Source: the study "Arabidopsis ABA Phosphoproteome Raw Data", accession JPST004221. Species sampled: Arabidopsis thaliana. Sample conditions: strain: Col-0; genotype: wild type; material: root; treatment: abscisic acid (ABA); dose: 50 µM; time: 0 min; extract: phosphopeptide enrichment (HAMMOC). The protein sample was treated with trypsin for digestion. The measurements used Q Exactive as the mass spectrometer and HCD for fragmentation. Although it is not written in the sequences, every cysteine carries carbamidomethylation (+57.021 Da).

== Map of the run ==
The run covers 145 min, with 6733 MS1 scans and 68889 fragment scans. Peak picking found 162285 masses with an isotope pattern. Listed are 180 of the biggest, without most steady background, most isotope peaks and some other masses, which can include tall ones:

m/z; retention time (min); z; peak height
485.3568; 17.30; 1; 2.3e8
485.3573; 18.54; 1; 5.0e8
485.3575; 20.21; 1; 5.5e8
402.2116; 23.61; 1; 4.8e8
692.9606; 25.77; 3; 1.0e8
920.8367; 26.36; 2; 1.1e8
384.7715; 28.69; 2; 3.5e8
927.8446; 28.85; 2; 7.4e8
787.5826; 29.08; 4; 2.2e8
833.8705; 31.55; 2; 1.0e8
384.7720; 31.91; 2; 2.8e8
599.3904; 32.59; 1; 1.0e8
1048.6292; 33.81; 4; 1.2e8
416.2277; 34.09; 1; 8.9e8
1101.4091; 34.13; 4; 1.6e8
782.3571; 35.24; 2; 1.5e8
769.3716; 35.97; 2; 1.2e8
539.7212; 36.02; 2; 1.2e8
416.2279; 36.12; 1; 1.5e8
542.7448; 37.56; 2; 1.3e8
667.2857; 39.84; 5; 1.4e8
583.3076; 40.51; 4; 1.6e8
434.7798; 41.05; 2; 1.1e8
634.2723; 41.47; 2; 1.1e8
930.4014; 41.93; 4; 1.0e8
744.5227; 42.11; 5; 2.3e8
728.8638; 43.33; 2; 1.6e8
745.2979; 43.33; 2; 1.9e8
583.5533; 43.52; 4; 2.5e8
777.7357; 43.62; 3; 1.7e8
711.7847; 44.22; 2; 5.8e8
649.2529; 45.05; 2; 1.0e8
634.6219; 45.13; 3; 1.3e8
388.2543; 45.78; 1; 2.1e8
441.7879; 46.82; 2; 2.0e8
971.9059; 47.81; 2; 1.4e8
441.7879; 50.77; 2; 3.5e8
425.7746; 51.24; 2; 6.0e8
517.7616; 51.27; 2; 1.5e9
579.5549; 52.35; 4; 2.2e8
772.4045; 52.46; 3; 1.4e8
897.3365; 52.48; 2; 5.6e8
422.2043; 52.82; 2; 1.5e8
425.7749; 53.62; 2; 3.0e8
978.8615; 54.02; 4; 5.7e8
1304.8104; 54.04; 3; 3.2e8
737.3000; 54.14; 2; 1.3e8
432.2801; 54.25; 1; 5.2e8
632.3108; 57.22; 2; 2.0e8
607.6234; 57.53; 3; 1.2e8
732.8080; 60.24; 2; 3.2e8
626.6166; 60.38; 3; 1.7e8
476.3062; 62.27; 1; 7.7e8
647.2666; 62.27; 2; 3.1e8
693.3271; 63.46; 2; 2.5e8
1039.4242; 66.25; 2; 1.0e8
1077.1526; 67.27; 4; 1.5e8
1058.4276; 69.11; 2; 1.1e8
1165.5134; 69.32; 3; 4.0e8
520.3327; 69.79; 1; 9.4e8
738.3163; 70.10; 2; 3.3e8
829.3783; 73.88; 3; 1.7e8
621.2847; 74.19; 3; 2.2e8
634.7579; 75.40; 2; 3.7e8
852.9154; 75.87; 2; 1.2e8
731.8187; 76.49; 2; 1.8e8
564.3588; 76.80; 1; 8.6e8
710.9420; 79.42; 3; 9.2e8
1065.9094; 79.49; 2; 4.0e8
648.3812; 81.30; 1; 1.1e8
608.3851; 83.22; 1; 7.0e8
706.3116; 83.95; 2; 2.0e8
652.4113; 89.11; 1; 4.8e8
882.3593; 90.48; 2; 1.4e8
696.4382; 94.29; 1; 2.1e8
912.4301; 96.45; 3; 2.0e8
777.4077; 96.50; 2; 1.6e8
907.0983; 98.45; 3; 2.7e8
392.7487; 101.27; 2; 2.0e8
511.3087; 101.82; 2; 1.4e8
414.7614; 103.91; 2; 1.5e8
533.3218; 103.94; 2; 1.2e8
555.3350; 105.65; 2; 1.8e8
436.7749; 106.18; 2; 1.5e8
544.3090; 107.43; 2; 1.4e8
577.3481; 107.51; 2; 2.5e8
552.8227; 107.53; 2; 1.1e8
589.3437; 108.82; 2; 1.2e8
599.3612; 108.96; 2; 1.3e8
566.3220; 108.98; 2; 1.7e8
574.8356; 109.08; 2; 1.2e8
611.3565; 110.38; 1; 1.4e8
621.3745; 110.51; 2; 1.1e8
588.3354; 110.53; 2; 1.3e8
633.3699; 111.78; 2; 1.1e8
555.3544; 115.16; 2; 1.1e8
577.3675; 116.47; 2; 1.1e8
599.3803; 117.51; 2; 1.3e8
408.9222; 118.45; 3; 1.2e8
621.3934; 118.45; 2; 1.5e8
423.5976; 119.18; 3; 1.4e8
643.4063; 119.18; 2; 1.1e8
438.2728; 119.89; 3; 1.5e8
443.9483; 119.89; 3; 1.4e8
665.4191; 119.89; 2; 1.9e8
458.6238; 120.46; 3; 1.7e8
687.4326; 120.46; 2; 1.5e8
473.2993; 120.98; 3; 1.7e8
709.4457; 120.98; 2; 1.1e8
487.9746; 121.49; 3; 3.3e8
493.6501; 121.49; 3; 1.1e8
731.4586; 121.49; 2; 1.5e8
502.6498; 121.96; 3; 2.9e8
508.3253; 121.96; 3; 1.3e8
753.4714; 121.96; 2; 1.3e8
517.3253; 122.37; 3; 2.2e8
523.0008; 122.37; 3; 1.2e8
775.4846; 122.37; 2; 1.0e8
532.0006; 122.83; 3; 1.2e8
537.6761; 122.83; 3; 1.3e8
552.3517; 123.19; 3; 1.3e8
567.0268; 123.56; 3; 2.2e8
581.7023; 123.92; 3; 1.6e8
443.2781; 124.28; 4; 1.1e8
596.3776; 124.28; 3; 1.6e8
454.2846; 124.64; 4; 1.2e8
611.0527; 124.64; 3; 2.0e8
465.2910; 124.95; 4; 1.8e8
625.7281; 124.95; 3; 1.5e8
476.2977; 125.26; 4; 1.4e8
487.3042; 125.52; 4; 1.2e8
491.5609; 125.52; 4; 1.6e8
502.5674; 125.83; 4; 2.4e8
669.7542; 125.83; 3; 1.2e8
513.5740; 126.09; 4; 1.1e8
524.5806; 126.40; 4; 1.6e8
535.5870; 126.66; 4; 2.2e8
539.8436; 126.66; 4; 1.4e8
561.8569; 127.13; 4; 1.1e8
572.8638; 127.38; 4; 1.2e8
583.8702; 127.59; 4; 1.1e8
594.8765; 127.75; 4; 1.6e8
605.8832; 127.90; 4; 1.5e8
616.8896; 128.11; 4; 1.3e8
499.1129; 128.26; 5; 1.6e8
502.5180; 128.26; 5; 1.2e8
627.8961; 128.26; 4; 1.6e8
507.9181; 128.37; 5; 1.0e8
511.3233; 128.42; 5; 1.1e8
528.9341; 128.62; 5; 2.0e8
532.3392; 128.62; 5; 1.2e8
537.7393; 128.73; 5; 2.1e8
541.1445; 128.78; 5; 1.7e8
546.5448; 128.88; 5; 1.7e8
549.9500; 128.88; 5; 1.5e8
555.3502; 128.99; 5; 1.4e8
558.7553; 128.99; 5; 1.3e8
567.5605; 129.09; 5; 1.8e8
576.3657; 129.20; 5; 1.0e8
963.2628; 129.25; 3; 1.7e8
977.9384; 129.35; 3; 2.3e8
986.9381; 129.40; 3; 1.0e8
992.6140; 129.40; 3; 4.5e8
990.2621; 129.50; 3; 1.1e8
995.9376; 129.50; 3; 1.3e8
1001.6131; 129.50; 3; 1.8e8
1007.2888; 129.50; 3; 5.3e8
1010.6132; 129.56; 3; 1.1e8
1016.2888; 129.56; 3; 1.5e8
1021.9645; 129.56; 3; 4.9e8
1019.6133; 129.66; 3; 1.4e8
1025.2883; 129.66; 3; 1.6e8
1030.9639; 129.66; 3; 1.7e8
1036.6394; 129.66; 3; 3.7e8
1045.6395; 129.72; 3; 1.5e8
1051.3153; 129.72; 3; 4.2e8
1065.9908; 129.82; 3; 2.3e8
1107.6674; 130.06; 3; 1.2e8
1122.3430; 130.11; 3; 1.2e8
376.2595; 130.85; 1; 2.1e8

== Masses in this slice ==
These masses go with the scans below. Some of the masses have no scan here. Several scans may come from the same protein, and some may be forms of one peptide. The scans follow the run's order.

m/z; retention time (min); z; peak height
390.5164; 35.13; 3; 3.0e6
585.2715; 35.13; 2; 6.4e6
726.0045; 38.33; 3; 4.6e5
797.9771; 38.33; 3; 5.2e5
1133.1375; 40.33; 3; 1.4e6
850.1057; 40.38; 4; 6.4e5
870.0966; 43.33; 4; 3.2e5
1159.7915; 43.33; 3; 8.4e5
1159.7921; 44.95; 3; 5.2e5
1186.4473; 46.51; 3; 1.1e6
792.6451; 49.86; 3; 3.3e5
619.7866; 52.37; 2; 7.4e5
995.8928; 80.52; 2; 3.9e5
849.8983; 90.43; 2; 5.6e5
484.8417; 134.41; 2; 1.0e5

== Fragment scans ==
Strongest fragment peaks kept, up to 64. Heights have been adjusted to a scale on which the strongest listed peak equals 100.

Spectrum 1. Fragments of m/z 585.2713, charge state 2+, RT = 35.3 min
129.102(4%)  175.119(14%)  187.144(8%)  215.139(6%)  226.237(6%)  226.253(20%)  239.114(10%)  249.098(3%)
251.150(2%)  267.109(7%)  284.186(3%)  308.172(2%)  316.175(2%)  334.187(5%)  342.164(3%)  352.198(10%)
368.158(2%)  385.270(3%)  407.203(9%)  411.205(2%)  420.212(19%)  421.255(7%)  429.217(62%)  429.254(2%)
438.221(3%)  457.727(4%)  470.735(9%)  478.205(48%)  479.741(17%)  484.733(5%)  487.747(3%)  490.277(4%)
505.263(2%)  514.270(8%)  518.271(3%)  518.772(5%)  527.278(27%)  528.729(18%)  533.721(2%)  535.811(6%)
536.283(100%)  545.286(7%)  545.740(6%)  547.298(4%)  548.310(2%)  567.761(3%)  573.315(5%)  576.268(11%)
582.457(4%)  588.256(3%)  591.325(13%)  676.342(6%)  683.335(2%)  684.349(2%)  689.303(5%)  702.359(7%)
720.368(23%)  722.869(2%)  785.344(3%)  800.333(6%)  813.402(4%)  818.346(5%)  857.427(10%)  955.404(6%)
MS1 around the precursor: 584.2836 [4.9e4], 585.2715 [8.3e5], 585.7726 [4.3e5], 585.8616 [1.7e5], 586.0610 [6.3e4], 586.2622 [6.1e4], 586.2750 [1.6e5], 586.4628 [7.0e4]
Plausible peptides:
* LTHETS[+79.9663]FVR - 99%
Peak identities:
m/z 175.12: y1
m/z 421.26: y3
m/z 588.26: y4
m/z 689.30: y5
m/z 818.35: y6
m/z 955.40: y7
m/z 478.21: y7(2+)
m/z 528.73: y8(2+)
m/z 215.14: b2
m/z 352.20: b3
m/z 490.28: y4-H3PO4
m/z 591.33: y5-H3PO4
m/z 720.37: y6-H3PO4
m/z 800.33: y6-H2O
m/z 857.43: y7-H3PO4
m/z 429.22: y7-H3PO4(2+)
m/z 479.74: y8-H3PO4(2+)
m/z 334.19: b3-H2O
m/z 187.14: a2
m/z 536.28: parent-H3PO4(2+)
m/z 576.27: parent-H2O(2+)
m/z 239.11: internal TH
m/z 249.10: internal HE-H2O
m/z 267.11: internal HE
m/z 368.16: internal THE

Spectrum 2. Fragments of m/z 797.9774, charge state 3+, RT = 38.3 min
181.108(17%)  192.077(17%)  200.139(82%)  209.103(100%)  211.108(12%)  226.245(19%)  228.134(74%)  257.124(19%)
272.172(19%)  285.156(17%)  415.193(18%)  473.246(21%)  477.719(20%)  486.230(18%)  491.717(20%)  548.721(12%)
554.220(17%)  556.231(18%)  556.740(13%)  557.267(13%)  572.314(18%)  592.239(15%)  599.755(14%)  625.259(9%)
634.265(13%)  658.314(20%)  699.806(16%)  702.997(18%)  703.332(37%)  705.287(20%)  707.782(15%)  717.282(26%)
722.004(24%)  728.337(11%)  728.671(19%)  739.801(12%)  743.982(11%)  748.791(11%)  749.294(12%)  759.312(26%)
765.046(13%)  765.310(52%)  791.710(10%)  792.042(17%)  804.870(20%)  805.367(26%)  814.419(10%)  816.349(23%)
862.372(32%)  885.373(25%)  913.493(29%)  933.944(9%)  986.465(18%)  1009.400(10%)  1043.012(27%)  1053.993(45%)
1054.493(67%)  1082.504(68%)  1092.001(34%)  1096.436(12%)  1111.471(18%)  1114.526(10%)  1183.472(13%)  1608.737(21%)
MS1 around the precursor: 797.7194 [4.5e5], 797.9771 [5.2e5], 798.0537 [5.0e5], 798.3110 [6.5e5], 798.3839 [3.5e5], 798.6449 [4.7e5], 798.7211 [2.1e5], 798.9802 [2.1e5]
Plausible peptides:
* HASEEYVS[+79.9663]PESSM[+15.9949]GM[+15.9949]TAASAHT - 99%
Peak identities:
m/z 257.12: y2
m/z 415.19: y4
m/z 486.23: y5
m/z 557.27: y6
m/z 658.31: y7
m/z 862.37: y9
m/z 1009.40: y10
m/z 1096.44: y11
m/z 548.72: y11(2+)
m/z 1183.47: y12
m/z 592.24: y12(2+)
m/z 705.29: y14(2+)
m/z 209.10: b2
m/z 554.22: b5
m/z 717.28: b6
m/z 816.35: b7
m/z 739.80: y15-H3PO4(2+)
m/z 885.37: b8-H3PO4
m/z 491.72: b9-H3PO4(2+)
m/z 1111.47: b10-H3PO4
m/z 599.76: b11-H3PO4(2+)
m/z 181.11: a2
m/z 765.31: parent-H3PO4(3+)
Likely interfering peptide: NLGPGSEKPPNADQGDNQVSNPR/3 at m/z 797.72, with b2 228.13, y2 272.17, b3 285.16, y4 473.25, y5 572.31, y7 814.42, y9 986.47, y10 1114.53, y15 1608.74

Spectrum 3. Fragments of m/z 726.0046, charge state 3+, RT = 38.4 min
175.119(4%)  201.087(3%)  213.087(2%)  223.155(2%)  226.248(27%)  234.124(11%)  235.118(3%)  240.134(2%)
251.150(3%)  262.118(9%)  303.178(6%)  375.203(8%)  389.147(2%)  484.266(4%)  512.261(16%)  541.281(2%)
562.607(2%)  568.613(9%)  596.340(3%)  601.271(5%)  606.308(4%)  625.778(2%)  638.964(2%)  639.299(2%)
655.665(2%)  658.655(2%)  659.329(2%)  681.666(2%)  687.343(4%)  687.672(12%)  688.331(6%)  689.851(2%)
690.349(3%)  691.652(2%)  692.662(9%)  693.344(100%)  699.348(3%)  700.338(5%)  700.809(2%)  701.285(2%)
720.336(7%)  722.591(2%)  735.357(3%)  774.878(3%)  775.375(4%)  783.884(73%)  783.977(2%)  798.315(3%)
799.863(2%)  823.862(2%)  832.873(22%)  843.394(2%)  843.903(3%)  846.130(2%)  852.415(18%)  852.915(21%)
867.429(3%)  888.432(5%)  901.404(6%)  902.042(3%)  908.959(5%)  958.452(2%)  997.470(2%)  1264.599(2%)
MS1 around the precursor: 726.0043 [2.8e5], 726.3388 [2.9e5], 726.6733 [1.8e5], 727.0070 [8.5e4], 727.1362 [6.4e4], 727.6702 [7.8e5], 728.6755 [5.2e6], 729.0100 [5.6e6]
Plausible peptides:
* NFLHPTSQRPAEPSSGS[+79.9663]QR - 35%
* NFLHPTSQRPAEPSS[+79.9663]GSQR - 30%
* NFLHPTSQRPAEPS[+79.9663]SGSQR - 25%
The fragments leave the site open.
Peak identities (top candidate):
m/z 175.12: y1
m/z 303.18: y2
m/z 798.32: y7
m/z 832.87: y15(2+)
m/z 901.40: y16(2+)
m/z 601.27: y16(3+)
m/z 638.96: y17(3+)
m/z 262.12: b2
m/z 375.20: b3
m/z 512.26: b4
m/z 541.28: b9(2+)
m/z 689.85: b12(2+)
m/z 700.34: y7-H3PO4
m/z 997.47: y10-H3PO4
m/z 735.36: y14-H3PO4(2+)
m/z 783.88: y15-H3PO4(2+)
m/z 823.86: y15-H2O(2+)
m/z 852.42: y16-H3PO4(2+)
m/z 908.96: y17-H3PO4(2+)
m/z 888.43: b17-H3PO4(2+)
m/z 234.12: a2
m/z 484.27: a4
m/z 693.34: parent-H3PO4(3+)
m/z 201.09: internal AE
m/z 223.16: internal LH-CO
m/z 235.12: internal HP
m/z 251.15: internal LH
m/z 639.30: y17(3+)+i
m/z 690.35: b12(2+)+i
m/z 852.92: y16-H3PO4(2+)+i

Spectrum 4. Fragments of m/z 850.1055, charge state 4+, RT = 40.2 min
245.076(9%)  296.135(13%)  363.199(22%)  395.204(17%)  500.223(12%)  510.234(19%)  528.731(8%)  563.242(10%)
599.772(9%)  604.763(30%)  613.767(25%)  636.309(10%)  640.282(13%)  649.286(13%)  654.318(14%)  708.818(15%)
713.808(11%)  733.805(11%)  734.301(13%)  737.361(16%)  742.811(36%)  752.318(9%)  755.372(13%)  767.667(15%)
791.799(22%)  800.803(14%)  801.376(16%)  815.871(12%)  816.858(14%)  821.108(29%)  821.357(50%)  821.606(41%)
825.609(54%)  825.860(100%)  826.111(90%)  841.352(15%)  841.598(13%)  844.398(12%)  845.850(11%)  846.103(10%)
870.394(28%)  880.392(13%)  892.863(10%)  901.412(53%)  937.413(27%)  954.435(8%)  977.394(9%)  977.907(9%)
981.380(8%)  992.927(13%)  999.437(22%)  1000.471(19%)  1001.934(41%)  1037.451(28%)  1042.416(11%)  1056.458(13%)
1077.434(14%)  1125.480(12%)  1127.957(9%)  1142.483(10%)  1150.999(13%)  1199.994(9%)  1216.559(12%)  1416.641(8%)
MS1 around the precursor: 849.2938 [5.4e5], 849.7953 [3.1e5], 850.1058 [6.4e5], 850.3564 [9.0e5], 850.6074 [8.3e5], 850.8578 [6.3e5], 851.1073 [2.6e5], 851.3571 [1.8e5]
Plausible peptides:
* ASHVSTATDEGS[+79.9663]TAENEDVAESEVGGGSSSNHAK - 80%
* ASHVSTATDEGST[+79.9663]AENEDVAESEVGGGSSSNHAK - 20%
The fragments leave the site open.
Peak identities (top candidate):
m/z 844.40: y9
m/z 901.41: y10
m/z 1000.47: y11
m/z 1216.56: y13
m/z 1416.64: y15
m/z 708.82: y15(2+)
m/z 815.87: y17(2+)
m/z 880.39: y18(2+)
m/z 937.41: y19(2+)
m/z 1001.93: y20(2+)
m/z 1037.45: y21(2+)
m/z 1199.99: y24(2+)
m/z 296.14: b3
m/z 395.20: b4
m/z 654.32: b7
m/z 755.37: b8
m/z 870.39: b9
m/z 999.44: b10
m/z 500.22: b10(2+)
m/z 1056.46: b11
m/z 528.73: b11(2+)
m/z 599.77: y13-H2O(2+)
m/z 992.93: y20-H2O(2+)
m/z 1151.00: y24-H3PO4(2+)
m/z 636.31: b7-H2O
m/z 737.36: b8-H2O
m/z 1125.48: b12-H3PO4
m/z 563.24: b12-H3PO4(2+)
m/z 613.77: b13-H3PO4(2+)
m/z 649.29: b14-H3PO4(2+)
m/z 713.81: b15-H3PO4(2+)
m/z 892.86: b18-H3PO4(2+)
m/z 977.91: b20-H3PO4(2+)
m/z 825.61: parent-H3PO4(4+)
m/z 845.85: parent-NH3(4+)
m/z 245.08: internal DE
m/z 825.86: parent-H3PO4(4+)+i
m/z 826.11: parent-H3PO4(4+)+2i
m/z 846.10: parent-NH3(4+)+i

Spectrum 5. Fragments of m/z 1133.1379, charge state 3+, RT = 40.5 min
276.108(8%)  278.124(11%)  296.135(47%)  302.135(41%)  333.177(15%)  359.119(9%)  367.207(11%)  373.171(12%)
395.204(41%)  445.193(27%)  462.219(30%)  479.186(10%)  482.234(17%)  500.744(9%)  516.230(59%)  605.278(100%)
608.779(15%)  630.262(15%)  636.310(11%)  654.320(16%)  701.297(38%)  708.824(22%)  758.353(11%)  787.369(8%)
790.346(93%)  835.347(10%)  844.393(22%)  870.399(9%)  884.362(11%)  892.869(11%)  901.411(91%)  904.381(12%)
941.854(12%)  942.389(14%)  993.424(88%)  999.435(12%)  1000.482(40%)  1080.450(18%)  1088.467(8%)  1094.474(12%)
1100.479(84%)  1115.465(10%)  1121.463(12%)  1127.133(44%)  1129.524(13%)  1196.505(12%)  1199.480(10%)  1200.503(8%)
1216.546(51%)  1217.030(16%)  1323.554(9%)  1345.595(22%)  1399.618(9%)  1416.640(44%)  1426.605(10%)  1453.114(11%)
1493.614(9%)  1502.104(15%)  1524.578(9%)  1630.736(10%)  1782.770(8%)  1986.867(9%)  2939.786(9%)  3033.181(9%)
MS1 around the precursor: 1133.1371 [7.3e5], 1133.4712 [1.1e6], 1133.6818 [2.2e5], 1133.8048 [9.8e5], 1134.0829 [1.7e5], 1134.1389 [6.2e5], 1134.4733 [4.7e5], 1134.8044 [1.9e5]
Plausible peptides:
* ASHVSTATDEGS[+79.9663]TAENEDVAESEVGGGSSSNHAK - 70%
* ASHVSTATDEGST[+79.9663]AENEDVAESEVGGGSSSNHAK - 25%
The fragments leave the site open.
Peak identities (top candidate):
m/z 787.37: y8
m/z 844.39: y9
m/z 901.41: y10
m/z 1000.48: y11
m/z 500.74: y11(2+)
m/z 1129.52: y12
m/z 1216.55: y13
m/z 608.78: y13(2+)
m/z 1345.60: y14
m/z 1416.64: y15
m/z 708.82: y15(2+)
m/z 758.35: y16(2+)
m/z 1630.74: y17
m/z 1502.10: y30(2+)
m/z 1080.45: y32(3+)
m/z 296.14: b3
m/z 395.20: b4
m/z 482.23: b5
m/z 654.32: b7
m/z 870.40: b9
m/z 999.44: b10
m/z 1524.58: b15
m/z 941.85: b18(2+)
m/z 1199.48: b23(2+)
m/z 1399.62: y15-NH3
m/z 993.42: y20-NH3(2+)
m/z 1323.55: y27-H3PO4(2+)
m/z 1453.11: y30-H3PO4(2+)
m/z 278.12: b3-H2O
m/z 636.31: b7-H2O
m/z 1426.61: b15-H3PO4
m/z 835.35: b17-H3PO4(2+)
m/z 892.87: b18-H3PO4(2+)
m/z 942.39: b19-H3PO4(2+)
m/z 367.21: a4
m/z 1100.48: parent-H3PO4(3+)
m/z 1127.13: parent-H2O(3+)
m/z 302.14: internal TAE
m/z 359.12: internal NED
m/z 373.17: internal SEVG
m/z 445.19: internal ESEV

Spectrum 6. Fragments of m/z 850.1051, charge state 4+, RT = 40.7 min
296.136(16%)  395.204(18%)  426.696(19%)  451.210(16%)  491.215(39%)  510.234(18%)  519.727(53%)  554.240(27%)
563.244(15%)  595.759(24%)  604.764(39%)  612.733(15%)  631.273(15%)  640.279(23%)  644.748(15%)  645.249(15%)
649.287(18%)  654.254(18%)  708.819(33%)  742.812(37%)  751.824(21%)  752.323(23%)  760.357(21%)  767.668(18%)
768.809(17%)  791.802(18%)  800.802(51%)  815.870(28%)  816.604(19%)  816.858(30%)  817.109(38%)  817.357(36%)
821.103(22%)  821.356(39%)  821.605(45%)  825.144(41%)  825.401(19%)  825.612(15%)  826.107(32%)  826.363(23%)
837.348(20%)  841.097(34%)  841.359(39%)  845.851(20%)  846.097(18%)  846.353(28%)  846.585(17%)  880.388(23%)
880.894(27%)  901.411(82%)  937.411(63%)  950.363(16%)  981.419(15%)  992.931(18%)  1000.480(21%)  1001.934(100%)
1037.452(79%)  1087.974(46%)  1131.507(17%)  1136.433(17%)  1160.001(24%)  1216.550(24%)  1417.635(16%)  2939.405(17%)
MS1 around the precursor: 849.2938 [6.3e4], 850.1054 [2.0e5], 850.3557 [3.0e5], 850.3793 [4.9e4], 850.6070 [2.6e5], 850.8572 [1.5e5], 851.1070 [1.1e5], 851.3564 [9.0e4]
Plausible peptides:
* ASHVS[+79.9663]TATDEGSTAENEDVAESEVGGGSSSNHAK - 60%
* ASHVST[+79.9663]ATDEGSTAENEDVAESEVGGGSSSNHAK - 20%
* ASHVSTAT[+79.9663]DEGSTAENEDVAESEVGGGSSSNHAK - 5%
The fragments leave the site open.
Peak identities (top candidate):
m/z 901.41: y10
m/z 451.21: y10(2+)
m/z 1000.48: y11
m/z 1216.55: y13
m/z 708.82: y15(2+)
m/z 815.87: y17(2+)
m/z 880.39: y18(2+)
m/z 937.41: y19(2+)
m/z 1001.93: y20(2+)
m/z 1037.45: y21(2+)
m/z 1087.97: y22(2+)
m/z 1160.00: y24(2+)
m/z 296.14: b3
m/z 395.20: b4
m/z 950.36: b9
m/z 1136.43: b11
m/z 992.93: y20-H2O(2+)
m/z 426.70: b9-H3PO4(2+)
m/z 981.42: b10-H3PO4
m/z 491.22: b10-H3PO4(2+)
m/z 519.73: b11-H3PO4(2+)
m/z 563.24: b12-H3PO4(2+)
m/z 649.29: b14-H3PO4(2+)
m/z 825.61: parent-H3PO4(4+)
m/z 845.85: parent-NH3(4+)
m/z 846.10: parent-NH3(4+)+i
m/z 846.35: parent-NH3(4+)+2i
m/z 880.89: y18(2+)+i

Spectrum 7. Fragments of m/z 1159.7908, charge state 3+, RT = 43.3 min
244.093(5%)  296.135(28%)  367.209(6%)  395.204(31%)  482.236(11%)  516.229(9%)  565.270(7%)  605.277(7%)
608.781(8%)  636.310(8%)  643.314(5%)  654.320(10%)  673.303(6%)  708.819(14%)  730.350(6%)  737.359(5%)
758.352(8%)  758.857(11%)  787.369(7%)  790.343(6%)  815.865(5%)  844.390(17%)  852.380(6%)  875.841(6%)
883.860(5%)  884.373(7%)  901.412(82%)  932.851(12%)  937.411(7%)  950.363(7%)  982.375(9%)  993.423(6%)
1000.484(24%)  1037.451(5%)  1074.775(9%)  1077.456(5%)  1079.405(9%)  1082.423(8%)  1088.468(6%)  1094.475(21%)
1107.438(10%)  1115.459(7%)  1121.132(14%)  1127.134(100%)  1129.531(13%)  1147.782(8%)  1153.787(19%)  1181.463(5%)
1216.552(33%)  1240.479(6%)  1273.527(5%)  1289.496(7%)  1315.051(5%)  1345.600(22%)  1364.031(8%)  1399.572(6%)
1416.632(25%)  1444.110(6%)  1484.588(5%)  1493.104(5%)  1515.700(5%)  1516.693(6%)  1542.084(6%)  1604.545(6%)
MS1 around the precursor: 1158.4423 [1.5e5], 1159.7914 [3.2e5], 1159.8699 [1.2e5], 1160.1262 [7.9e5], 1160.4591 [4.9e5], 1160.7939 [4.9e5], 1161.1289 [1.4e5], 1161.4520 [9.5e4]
Plausible peptides:
* ASHVSTAT[+79.9663]DEGS[+79.9663]TAENEDVAESEVGGGSSSNHAK - 55%
* ASHVSTAT[+79.9663]DEGST[+79.9663]AENEDVAESEVGGGSSSNHAK - 30%
* ASHVST[+79.9663]ATDEGS[+79.9663]TAENEDVAESEVGGGSSSNHAK - 5%
The fragments leave the site open.
Peak identities (top candidate):
m/z 643.31: y6
m/z 730.35: y7
m/z 787.37: y8
m/z 844.39: y9
m/z 901.41: y10
m/z 1000.48: y11
m/z 1129.53: y12
m/z 565.27: y12(2+)
m/z 1216.55: y13
m/z 608.78: y13(2+)
m/z 1345.60: y14
m/z 673.30: y14(2+)
m/z 1416.63: y15
m/z 708.82: y15(2+)
m/z 1515.70: y16
m/z 758.35: y16(2+)
m/z 815.87: y17(2+)
m/z 937.41: y19(2+)
m/z 1037.45: y21(2+)
m/z 1542.08: y30(2+)
m/z 296.14: b3
m/z 395.20: b4
m/z 482.24: b5
m/z 654.32: b7
m/z 950.36: b9
m/z 1079.41: b10
m/z 1604.55: b15
m/z 993.42: y20-NH3(2+)
m/z 1493.10: y30-H3PO4(2+)
m/z 636.31: b7-H2O
m/z 737.36: b8-H3PO4
m/z 852.38: b9-H3PO4
m/z 932.85: b18-H3PO4(2+)
m/z 982.38: b19-H3PO4(2+)
m/z 1082.42: b21-H3PO4(2+)
m/z 367.21: a4
m/z 1127.13: parent-H3PO4(3+)
m/z 1153.79: parent-H2O(3+)
m/z 244.09: internal EN
m/z 758.86: y16(2+)+i
m/z 1516.69: y16+i

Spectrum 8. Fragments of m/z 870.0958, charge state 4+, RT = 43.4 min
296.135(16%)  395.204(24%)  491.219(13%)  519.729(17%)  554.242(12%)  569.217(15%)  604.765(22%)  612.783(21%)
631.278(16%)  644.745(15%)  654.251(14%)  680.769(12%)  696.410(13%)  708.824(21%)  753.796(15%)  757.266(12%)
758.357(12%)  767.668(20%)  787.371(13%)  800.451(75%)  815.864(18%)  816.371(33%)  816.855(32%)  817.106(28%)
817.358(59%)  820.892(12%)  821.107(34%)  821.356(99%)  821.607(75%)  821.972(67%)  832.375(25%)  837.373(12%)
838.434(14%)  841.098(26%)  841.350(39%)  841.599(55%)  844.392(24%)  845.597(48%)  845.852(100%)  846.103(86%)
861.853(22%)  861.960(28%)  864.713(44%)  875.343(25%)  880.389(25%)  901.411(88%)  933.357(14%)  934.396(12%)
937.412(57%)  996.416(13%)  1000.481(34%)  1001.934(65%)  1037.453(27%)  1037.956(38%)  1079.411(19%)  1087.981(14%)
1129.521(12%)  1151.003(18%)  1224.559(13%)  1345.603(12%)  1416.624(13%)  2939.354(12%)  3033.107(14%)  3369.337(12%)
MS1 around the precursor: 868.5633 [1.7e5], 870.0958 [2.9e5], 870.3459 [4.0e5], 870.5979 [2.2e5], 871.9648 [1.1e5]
Plausible peptides:
* ASHVS[+79.9663]TATDEGS[+79.9663]TAENEDVAESEVGGGSSSNHAK - 40%
* ASHVSTAT[+79.9663]DEGS[+79.9663]TAENEDVAESEVGGGSSSNHAK - 30%
* ASHVST[+79.9663]ATDEGS[+79.9663]TAENEDVAESEVGGGSSSNHAK - 20%
The fragments leave the site open.
Peak identities (top candidate):
m/z 787.37: y8
m/z 844.39: y9
m/z 901.41: y10
m/z 1000.48: y11
m/z 1129.52: y12
m/z 1345.60: y14
m/z 1416.62: y15
m/z 708.82: y15(2+)
m/z 758.36: y16(2+)
m/z 815.86: y17(2+)
m/z 880.39: y18(2+)
m/z 937.41: y19(2+)
m/z 1001.93: y20(2+)
m/z 1037.45: y21(2+)
m/z 1087.98: y22(2+)
m/z 296.14: b3
m/z 395.20: b4
m/z 1079.41: b10
m/z 1151.00: y24-H3PO4(2+)
m/z 491.22: b10-H3PO4(2+)
m/z 519.73: b11-H3PO4(2+)
m/z 753.80: b15-H3PO4(2+)
m/z 875.34: b17-H3PO4(2+)
m/z 845.60: parent-H3PO4(4+)
m/z 816.37: y17(2+)+i
m/z 845.85: parent-H3PO4(4+)+i
m/z 846.10: parent-H3PO4(4+)+2i
m/z 1037.96: y21(2+)+i

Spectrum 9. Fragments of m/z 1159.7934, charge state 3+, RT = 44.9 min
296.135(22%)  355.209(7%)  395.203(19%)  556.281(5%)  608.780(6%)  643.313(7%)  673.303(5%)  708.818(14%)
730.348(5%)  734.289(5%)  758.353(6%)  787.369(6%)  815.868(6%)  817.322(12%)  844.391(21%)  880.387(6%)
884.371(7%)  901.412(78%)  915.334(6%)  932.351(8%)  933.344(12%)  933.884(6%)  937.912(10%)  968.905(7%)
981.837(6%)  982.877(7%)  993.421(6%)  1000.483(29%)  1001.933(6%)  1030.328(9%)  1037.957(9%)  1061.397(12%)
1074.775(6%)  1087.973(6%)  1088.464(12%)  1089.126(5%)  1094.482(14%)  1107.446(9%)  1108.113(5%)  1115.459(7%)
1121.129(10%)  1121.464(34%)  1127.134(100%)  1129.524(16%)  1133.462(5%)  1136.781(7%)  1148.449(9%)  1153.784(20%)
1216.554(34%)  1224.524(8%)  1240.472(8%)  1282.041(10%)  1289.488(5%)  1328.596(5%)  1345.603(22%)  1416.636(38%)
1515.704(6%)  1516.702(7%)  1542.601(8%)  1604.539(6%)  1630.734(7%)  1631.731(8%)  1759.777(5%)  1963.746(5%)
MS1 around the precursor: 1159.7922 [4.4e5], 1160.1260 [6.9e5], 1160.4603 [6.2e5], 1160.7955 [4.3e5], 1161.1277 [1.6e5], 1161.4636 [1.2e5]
Plausible peptides:
* ASHVS[+79.9663]TAT[+79.9663]DEGSTAENEDVAESEVGGGSSSNHAK - 65%
* ASHVS[+79.9663]T[+79.9663]ATDEGSTAENEDVAESEVGGGSSSNHAK - 15%
* ASHVST[+79.9663]AT[+79.9663]DEGSTAENEDVAESEVGGGSSSNHAK - 15%
The fragments leave the site open.
Peak identities (top candidate):
m/z 355.21: y3
m/z 556.28: y5
m/z 643.31: y6
m/z 730.35: y7
m/z 787.37: y8
m/z 844.39: y9
m/z 901.41: y10
m/z 1000.48: y11
m/z 1129.52: y12
m/z 1216.55: y13
m/z 608.78: y13(2+)
m/z 1345.60: y14
m/z 673.30: y14(2+)
m/z 1416.64: y15
m/z 708.82: y15(2+)
m/z 1515.70: y16
m/z 758.35: y16(2+)
m/z 1630.73: y17
m/z 815.87: y17(2+)
m/z 1759.78: y18
m/z 880.39: y18(2+)
m/z 1001.93: y20(2+)
m/z 1087.97: y22(2+)
m/z 1224.52: y25(2+)
m/z 1282.04: y26(2+)
m/z 296.14: b3
m/z 395.20: b4
m/z 734.29: b7
m/z 1030.33: b9
m/z 1604.54: b15
m/z 981.84: b18(2+)
m/z 993.42: y20-NH3(2+)
m/z 817.32: b8-H3PO4
m/z 932.35: b9-H3PO4
m/z 1061.40: b10-H3PO4
m/z 1963.75: b19-H3PO4
m/z 1127.13: parent-H3PO4(3+)
m/z 1153.78: parent-H2O(3+)
m/z 1516.70: y16+i
m/z 1631.73: y17+i

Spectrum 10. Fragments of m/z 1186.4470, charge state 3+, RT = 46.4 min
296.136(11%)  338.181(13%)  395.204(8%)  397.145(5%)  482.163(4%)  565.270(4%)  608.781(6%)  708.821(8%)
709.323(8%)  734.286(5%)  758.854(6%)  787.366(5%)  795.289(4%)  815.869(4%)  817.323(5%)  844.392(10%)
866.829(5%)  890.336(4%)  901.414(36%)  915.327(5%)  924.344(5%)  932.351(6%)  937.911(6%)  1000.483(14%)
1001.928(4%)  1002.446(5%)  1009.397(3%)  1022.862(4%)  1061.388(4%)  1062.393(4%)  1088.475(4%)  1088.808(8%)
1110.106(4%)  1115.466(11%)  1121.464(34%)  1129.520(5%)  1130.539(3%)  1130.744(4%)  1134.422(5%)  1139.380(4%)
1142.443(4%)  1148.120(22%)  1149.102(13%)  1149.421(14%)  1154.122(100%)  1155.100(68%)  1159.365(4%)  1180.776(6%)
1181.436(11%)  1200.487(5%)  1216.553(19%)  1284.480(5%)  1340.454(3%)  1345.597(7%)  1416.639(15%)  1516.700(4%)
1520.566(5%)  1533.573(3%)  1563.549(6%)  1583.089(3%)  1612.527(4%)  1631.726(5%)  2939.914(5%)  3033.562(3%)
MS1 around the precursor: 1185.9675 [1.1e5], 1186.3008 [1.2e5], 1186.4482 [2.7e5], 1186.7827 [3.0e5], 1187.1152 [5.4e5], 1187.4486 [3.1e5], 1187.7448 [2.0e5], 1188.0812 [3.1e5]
Plausible peptides:
* ASHVS[+79.9663]TAT[+79.9663]DEGS[+79.9663]TAENEDVAESEVGGGSSSNHAK - 55%
* ASHVS[+79.9663]TAT[+79.9663]DEGST[+79.9663]AENEDVAESEVGGGSSSNHAK - 15%
* ASHVST[+79.9663]AT[+79.9663]DEGS[+79.9663]TAENEDVAESEVGGGSSSNHAK - 10%
* ASHVS[+79.9663]T[+79.9663]ATDEGS[+79.9663]TAENEDVAESEVGGGSSSNHAK - 5%
* something unlisted - 15%
The fragments leave the site open.
Peak identities (top candidate):
m/z 787.37: y8
m/z 844.39: y9
m/z 901.41: y10
m/z 1000.48: y11
m/z 1129.52: y12
m/z 565.27: y12(2+)
m/z 1216.55: y13
m/z 608.78: y13(2+)
m/z 1345.60: y14
m/z 1416.64: y15
m/z 708.82: y15(2+)
m/z 815.87: y17(2+)
m/z 1001.93: y20(2+)
m/z 296.14: b3
m/z 395.20: b4
m/z 734.29: b7
m/z 1159.37: b10
m/z 338.18: y3-NH3
m/z 817.32: b8-H3PO4
m/z 932.35: b9-H3PO4
m/z 1061.39: b10-H3PO4
m/z 915.33: b17-H3PO4(2+)
m/z 1180.78: parent-NH3(3+)
m/z 709.32: y15(2+)+i
m/z 1062.39: b10-H3PO4+i

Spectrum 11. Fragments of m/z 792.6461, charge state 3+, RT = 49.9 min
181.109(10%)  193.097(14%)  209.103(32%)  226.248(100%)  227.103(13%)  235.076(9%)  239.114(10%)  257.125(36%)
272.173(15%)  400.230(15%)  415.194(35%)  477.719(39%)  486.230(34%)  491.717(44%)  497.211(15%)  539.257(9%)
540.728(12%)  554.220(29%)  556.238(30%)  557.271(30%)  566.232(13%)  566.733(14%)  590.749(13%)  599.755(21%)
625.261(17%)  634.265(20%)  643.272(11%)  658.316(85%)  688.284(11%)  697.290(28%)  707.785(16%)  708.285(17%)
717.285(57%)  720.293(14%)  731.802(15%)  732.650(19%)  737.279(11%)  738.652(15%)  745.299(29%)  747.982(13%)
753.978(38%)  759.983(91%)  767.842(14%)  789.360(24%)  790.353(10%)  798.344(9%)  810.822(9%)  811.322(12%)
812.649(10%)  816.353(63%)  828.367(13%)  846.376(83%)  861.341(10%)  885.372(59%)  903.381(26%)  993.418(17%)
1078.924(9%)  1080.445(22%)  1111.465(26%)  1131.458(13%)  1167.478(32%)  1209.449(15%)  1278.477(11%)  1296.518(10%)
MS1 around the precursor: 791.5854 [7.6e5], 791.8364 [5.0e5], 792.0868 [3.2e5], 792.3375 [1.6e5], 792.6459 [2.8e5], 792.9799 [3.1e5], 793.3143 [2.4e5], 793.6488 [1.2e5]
Relative to scan 2, this peptide measures about 15.99 Da lighter. Shared peaks include scan 2's b5, b6, b7, y2, y4, y5, y6 and y7. Moved by the same mass, divided by the ion's charge: that scan's y9 to 846.38, y10 to 993.42, y11 to 1080.45, y11(2+) to 540.73, y12 to 1167.48.
Plausible peptides:
* HASEEYVS[+79.9663]PESSM[+15.9949]GMTAASAHT - 99%
Peak identities:
m/z 257.13: y2
m/z 415.19: y4
m/z 486.23: y5
m/z 557.27: y6
m/z 658.32: y7
m/z 789.36: y8
m/z 846.38: y9
m/z 993.42: y10
m/z 497.21: y10(2+)
m/z 1080.45: y11
m/z 540.73: y11(2+)
m/z 1167.48: y12
m/z 1296.52: y13
m/z 697.29: y14(2+)
m/z 209.10: b2
m/z 554.22: b5
m/z 717.29: b6
m/z 816.35: b7
m/z 1209.45: b10
m/z 239.11: y2-H2O
m/z 539.26: y6-H2O
m/z 828.37: y9-H2O
m/z 688.28: y14-H2O(2+)
m/z 731.80: y15-H3PO4(2+)
m/z 798.34: b7-H2O
m/z 885.37: b8-H3PO4
m/z 491.72: b9-H3PO4(2+)
m/z 1111.47: b10-H3PO4
m/z 556.24: b10-H3PO4(2+)
m/z 1278.48: b11-H2O
m/z 599.76: b11-H3PO4(2+)
m/z 643.27: b12-H3PO4(2+)
m/z 745.30: b14-H3PO4(2+)
m/z 810.82: b15-H3PO4(2+)
m/z 861.34: b16-H3PO4(2+)
m/z 181.11: a2
m/z 759.98: parent-H3PO4(3+)
m/z 227.10: internal PE
m/z 235.08: internal SM[+15.9949]
m/z 811.32: b15-H3PO4(2+)+i

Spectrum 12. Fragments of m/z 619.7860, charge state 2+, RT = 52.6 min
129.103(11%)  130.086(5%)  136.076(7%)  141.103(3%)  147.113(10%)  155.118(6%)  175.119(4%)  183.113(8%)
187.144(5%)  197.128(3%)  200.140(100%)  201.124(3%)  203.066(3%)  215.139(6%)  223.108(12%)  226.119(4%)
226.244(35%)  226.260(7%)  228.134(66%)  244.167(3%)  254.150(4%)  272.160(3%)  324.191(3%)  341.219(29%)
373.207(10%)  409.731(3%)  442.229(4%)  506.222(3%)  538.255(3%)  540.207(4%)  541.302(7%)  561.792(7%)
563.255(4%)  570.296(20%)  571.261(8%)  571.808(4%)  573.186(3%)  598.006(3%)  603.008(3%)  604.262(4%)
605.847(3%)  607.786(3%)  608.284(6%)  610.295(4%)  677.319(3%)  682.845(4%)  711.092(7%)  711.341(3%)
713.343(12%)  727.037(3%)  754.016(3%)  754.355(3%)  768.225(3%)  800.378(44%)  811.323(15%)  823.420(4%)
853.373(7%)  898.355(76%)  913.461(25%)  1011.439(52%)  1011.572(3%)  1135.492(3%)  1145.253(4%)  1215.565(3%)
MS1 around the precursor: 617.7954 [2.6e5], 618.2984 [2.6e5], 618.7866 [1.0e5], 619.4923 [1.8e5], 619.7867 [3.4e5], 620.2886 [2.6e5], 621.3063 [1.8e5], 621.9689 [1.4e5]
Plausible peptides:
* NLISGDVS[+79.9663]PEK - 95%
Peak identities:
m/z 147.11: y1
m/z 373.21: y3
m/z 540.21: y4
m/z 811.32: y7
m/z 898.36: y8
m/z 1011.44: y9
m/z 506.22: y9(2+)
m/z 228.13: b2
m/z 341.22: b3
m/z 129.10: y1-H2O
m/z 130.09: y1-NH3
m/z 442.23: y4-H3PO4
m/z 541.30: y5-H3PO4
m/z 713.34: y7-H3PO4
m/z 800.38: y8-H3PO4
m/z 913.46: y9-H3PO4
m/z 324.19: b3-NH3
m/z 200.14: a2
m/z 183.11: internal IS-H2O
m/z 201.12: internal IS

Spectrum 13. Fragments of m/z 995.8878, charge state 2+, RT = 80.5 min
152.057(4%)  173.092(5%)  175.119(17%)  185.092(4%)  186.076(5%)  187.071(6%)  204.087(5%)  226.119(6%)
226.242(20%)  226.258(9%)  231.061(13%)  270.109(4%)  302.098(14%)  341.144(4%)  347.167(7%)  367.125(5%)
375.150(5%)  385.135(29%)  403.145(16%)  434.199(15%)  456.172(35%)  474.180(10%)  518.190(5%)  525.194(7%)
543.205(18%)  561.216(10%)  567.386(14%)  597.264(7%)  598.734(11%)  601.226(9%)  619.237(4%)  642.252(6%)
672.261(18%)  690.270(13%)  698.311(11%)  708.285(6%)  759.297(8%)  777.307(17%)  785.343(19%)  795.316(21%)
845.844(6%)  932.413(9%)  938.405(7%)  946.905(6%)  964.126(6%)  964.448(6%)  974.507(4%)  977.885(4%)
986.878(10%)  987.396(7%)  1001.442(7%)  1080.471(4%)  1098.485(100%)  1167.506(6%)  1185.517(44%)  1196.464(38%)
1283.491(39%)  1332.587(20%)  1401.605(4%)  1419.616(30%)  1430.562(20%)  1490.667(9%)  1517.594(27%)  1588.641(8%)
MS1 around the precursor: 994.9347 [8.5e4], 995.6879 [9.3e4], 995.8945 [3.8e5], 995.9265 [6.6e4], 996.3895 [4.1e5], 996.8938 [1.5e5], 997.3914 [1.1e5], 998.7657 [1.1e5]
Plausible peptides:
* DDATASFSPS[+79.9663]FSTYSGDR - 99%
Peak identities:
m/z 175.12: y1
m/z 347.17: y3
m/z 434.20: y4
m/z 597.26: y5
m/z 698.31: y6
m/z 785.34: y7
m/z 932.41: y8
m/z 1196.46: y10
m/z 598.73: y10(2+)
m/z 1283.49: y11
m/z 642.25: y11(2+)
m/z 1430.56: y12
m/z 1517.59: y13
m/z 759.30: y13(2+)
m/z 1588.64: y14
m/z 231.06: b2
m/z 302.10: b3
m/z 403.15: b4
m/z 474.18: b5
m/z 561.22: b6
m/z 708.29: b7
m/z 795.32: b8
m/z 1001.44: y9-H3PO4
m/z 1098.49: y10-H3PO4
m/z 1185.52: y11-H3PO4
m/z 1332.59: y12-H3PO4
m/z 1419.62: y13-H3PO4
m/z 1490.67: y14-H3PO4
m/z 385.14: b4-H2O
m/z 456.17: b5-H2O
m/z 543.21: b6-H2O
m/z 690.27: b7-H2O
m/z 777.31: b8-H2O
m/z 375.15: a4
m/z 946.91: parent-H3PO4(2+)
m/z 986.88: parent-H2O(2+)
m/z 173.09: internal AT
m/z 185.09: internal SP
m/z 187.07: internal DA

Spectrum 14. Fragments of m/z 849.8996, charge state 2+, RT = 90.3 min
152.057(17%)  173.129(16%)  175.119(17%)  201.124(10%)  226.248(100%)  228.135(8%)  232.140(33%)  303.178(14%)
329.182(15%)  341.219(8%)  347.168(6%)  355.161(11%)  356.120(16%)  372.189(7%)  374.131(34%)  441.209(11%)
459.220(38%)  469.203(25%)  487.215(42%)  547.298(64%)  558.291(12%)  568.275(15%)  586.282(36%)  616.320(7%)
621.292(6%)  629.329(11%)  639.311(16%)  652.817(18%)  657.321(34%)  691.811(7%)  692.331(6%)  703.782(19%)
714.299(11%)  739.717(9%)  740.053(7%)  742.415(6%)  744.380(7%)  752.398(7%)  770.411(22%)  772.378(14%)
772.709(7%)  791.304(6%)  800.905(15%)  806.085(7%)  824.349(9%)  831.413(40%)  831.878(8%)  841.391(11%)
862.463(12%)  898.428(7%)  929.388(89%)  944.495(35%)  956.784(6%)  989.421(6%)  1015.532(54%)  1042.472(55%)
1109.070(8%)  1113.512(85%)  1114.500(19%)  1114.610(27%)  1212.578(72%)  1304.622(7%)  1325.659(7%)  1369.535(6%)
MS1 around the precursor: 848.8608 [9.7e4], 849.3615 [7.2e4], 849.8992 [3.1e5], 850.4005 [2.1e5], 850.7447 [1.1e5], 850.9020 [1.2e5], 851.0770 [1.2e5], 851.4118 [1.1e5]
Plausible peptides:
* DGSGGIVALSQS[+79.9663]PFAGR - 99%
Peak identities:
m/z 175.12: y1
m/z 232.14: y2
m/z 303.18: y3
m/z 547.30: y5
m/z 714.30: y6
m/z 929.39: y8
m/z 1042.47: y9
m/z 1113.51: y10
m/z 1212.58: y11
m/z 1325.66: y12
m/z 374.13: b5
m/z 487.22: b6
m/z 586.28: b7
m/z 657.32: b8
m/z 770.41: b9
m/z 616.32: y6-H3PO4
m/z 744.38: y7-H3PO4
m/z 824.35: y7-H2O
m/z 831.41: y8-H3PO4
m/z 944.50: y9-H3PO4
m/z 1015.53: y10-H3PO4
m/z 1114.61: y11-H3PO4
m/z 356.12: b5-H2O
m/z 469.20: b6-H2O
m/z 568.28: b7-H2O
m/z 639.31: b8-H2O
m/z 752.40: b9-H2O
m/z 459.22: a6
m/z 558.29: a7
m/z 629.33: a8
m/z 800.91: parent-H3PO4(2+)
m/z 841.39: parent-NH3(2+)
m/z 173.13: internal LS-CO
m/z 201.12: internal LS
m/z 228.14: internal GGI
m/z 329.18: internal LSQ
m/z 341.22: internal GIVA

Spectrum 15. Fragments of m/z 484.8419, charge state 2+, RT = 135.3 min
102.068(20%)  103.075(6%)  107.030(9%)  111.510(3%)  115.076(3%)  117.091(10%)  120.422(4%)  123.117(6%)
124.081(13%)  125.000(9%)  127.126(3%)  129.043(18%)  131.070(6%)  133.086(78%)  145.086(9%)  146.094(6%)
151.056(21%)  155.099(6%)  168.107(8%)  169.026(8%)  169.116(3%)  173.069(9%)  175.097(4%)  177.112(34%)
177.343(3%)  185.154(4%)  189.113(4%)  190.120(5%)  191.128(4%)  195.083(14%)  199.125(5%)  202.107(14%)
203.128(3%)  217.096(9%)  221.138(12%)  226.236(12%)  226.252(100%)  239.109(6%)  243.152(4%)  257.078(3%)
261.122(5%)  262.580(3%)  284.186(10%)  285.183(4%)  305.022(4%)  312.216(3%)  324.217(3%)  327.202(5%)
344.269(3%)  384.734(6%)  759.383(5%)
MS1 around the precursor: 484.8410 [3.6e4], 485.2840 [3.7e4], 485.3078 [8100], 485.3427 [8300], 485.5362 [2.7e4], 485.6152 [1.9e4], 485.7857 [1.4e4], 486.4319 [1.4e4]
Plausible peptides: unidentified

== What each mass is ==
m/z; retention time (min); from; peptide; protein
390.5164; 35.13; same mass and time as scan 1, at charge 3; LTHETS[+79.9663]FVR; MLO8 (or a close relative)
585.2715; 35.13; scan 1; LTHETS[+79.9663]FVR; MLO8 (or a close relative)
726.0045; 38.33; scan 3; NFLHPTSQRPAEPSSGS[+79.9663]QR (site uncertain); AFPH2
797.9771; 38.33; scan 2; HASEEYVS[+79.9663]PESSM[+15.9949]GM[+15.9949]TAASAHT; AFPH2
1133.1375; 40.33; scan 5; ASHVSTATDEGS[+79.9663]TAENEDVAESEVGGGSSSNHAK (site uncertain); AFPH2
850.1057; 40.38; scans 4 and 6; ASHVSTATDEGS[+79.9663]TAENEDVAESEVGGGSSSNHAK (site uncertain); AFPH2
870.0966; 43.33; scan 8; ASHVS[+79.9663]TATDEGS[+79.9663]TAENEDVAESEVGGGSSSNHAK (site uncertain); AFPH2
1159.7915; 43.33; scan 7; ASHVSTAT[+79.9663]DEGS[+79.9663]TAENEDVAESEVGGGSSSNHAK (site uncertain); AFPH2
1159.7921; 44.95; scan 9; ASHVS[+79.9663]TAT[+79.9663]DEGSTAENEDVAESEVGGGSSSNHAK (site uncertain); AFPH2
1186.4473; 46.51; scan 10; ASHVS[+79.9663]TAT[+79.9663]DEGS[+79.9663]TAENEDVAESEVGGGSSSNHAK (site uncertain); AFPH2
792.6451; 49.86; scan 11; HASEEYVS[+79.9663]PESSM[+15.9949]GMTAASAHT; AFPH2
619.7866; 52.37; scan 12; NLISGDVS[+79.9663]PEK; Uncharacterized protein (A0A384KMP9)
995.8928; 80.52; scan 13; DDATASFSPS[+79.9663]FSTYSGDR; Uncharacterized protein (A0A384KMP9)
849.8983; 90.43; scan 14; DGSGGIVALSQS[+79.9663]PFAGR; AFPH2
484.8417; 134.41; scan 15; not assigned; -

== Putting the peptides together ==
- Scans 2, 3, 4, 5, 6, 7, 8, 9, 10, 11 and 14: 4 peptides of AFP homolog 2 (AFPH2, Q9SV55). These scans cover residues 54-72, 145-178, 276-292 and 404-425 of its 425 residues.
- Scans 12 and 13: 2 peptides of Uncharacterized protein (At3g27880, A0A384KMP9). These scans cover residues 4-21 and 62-72 of its 242 residues.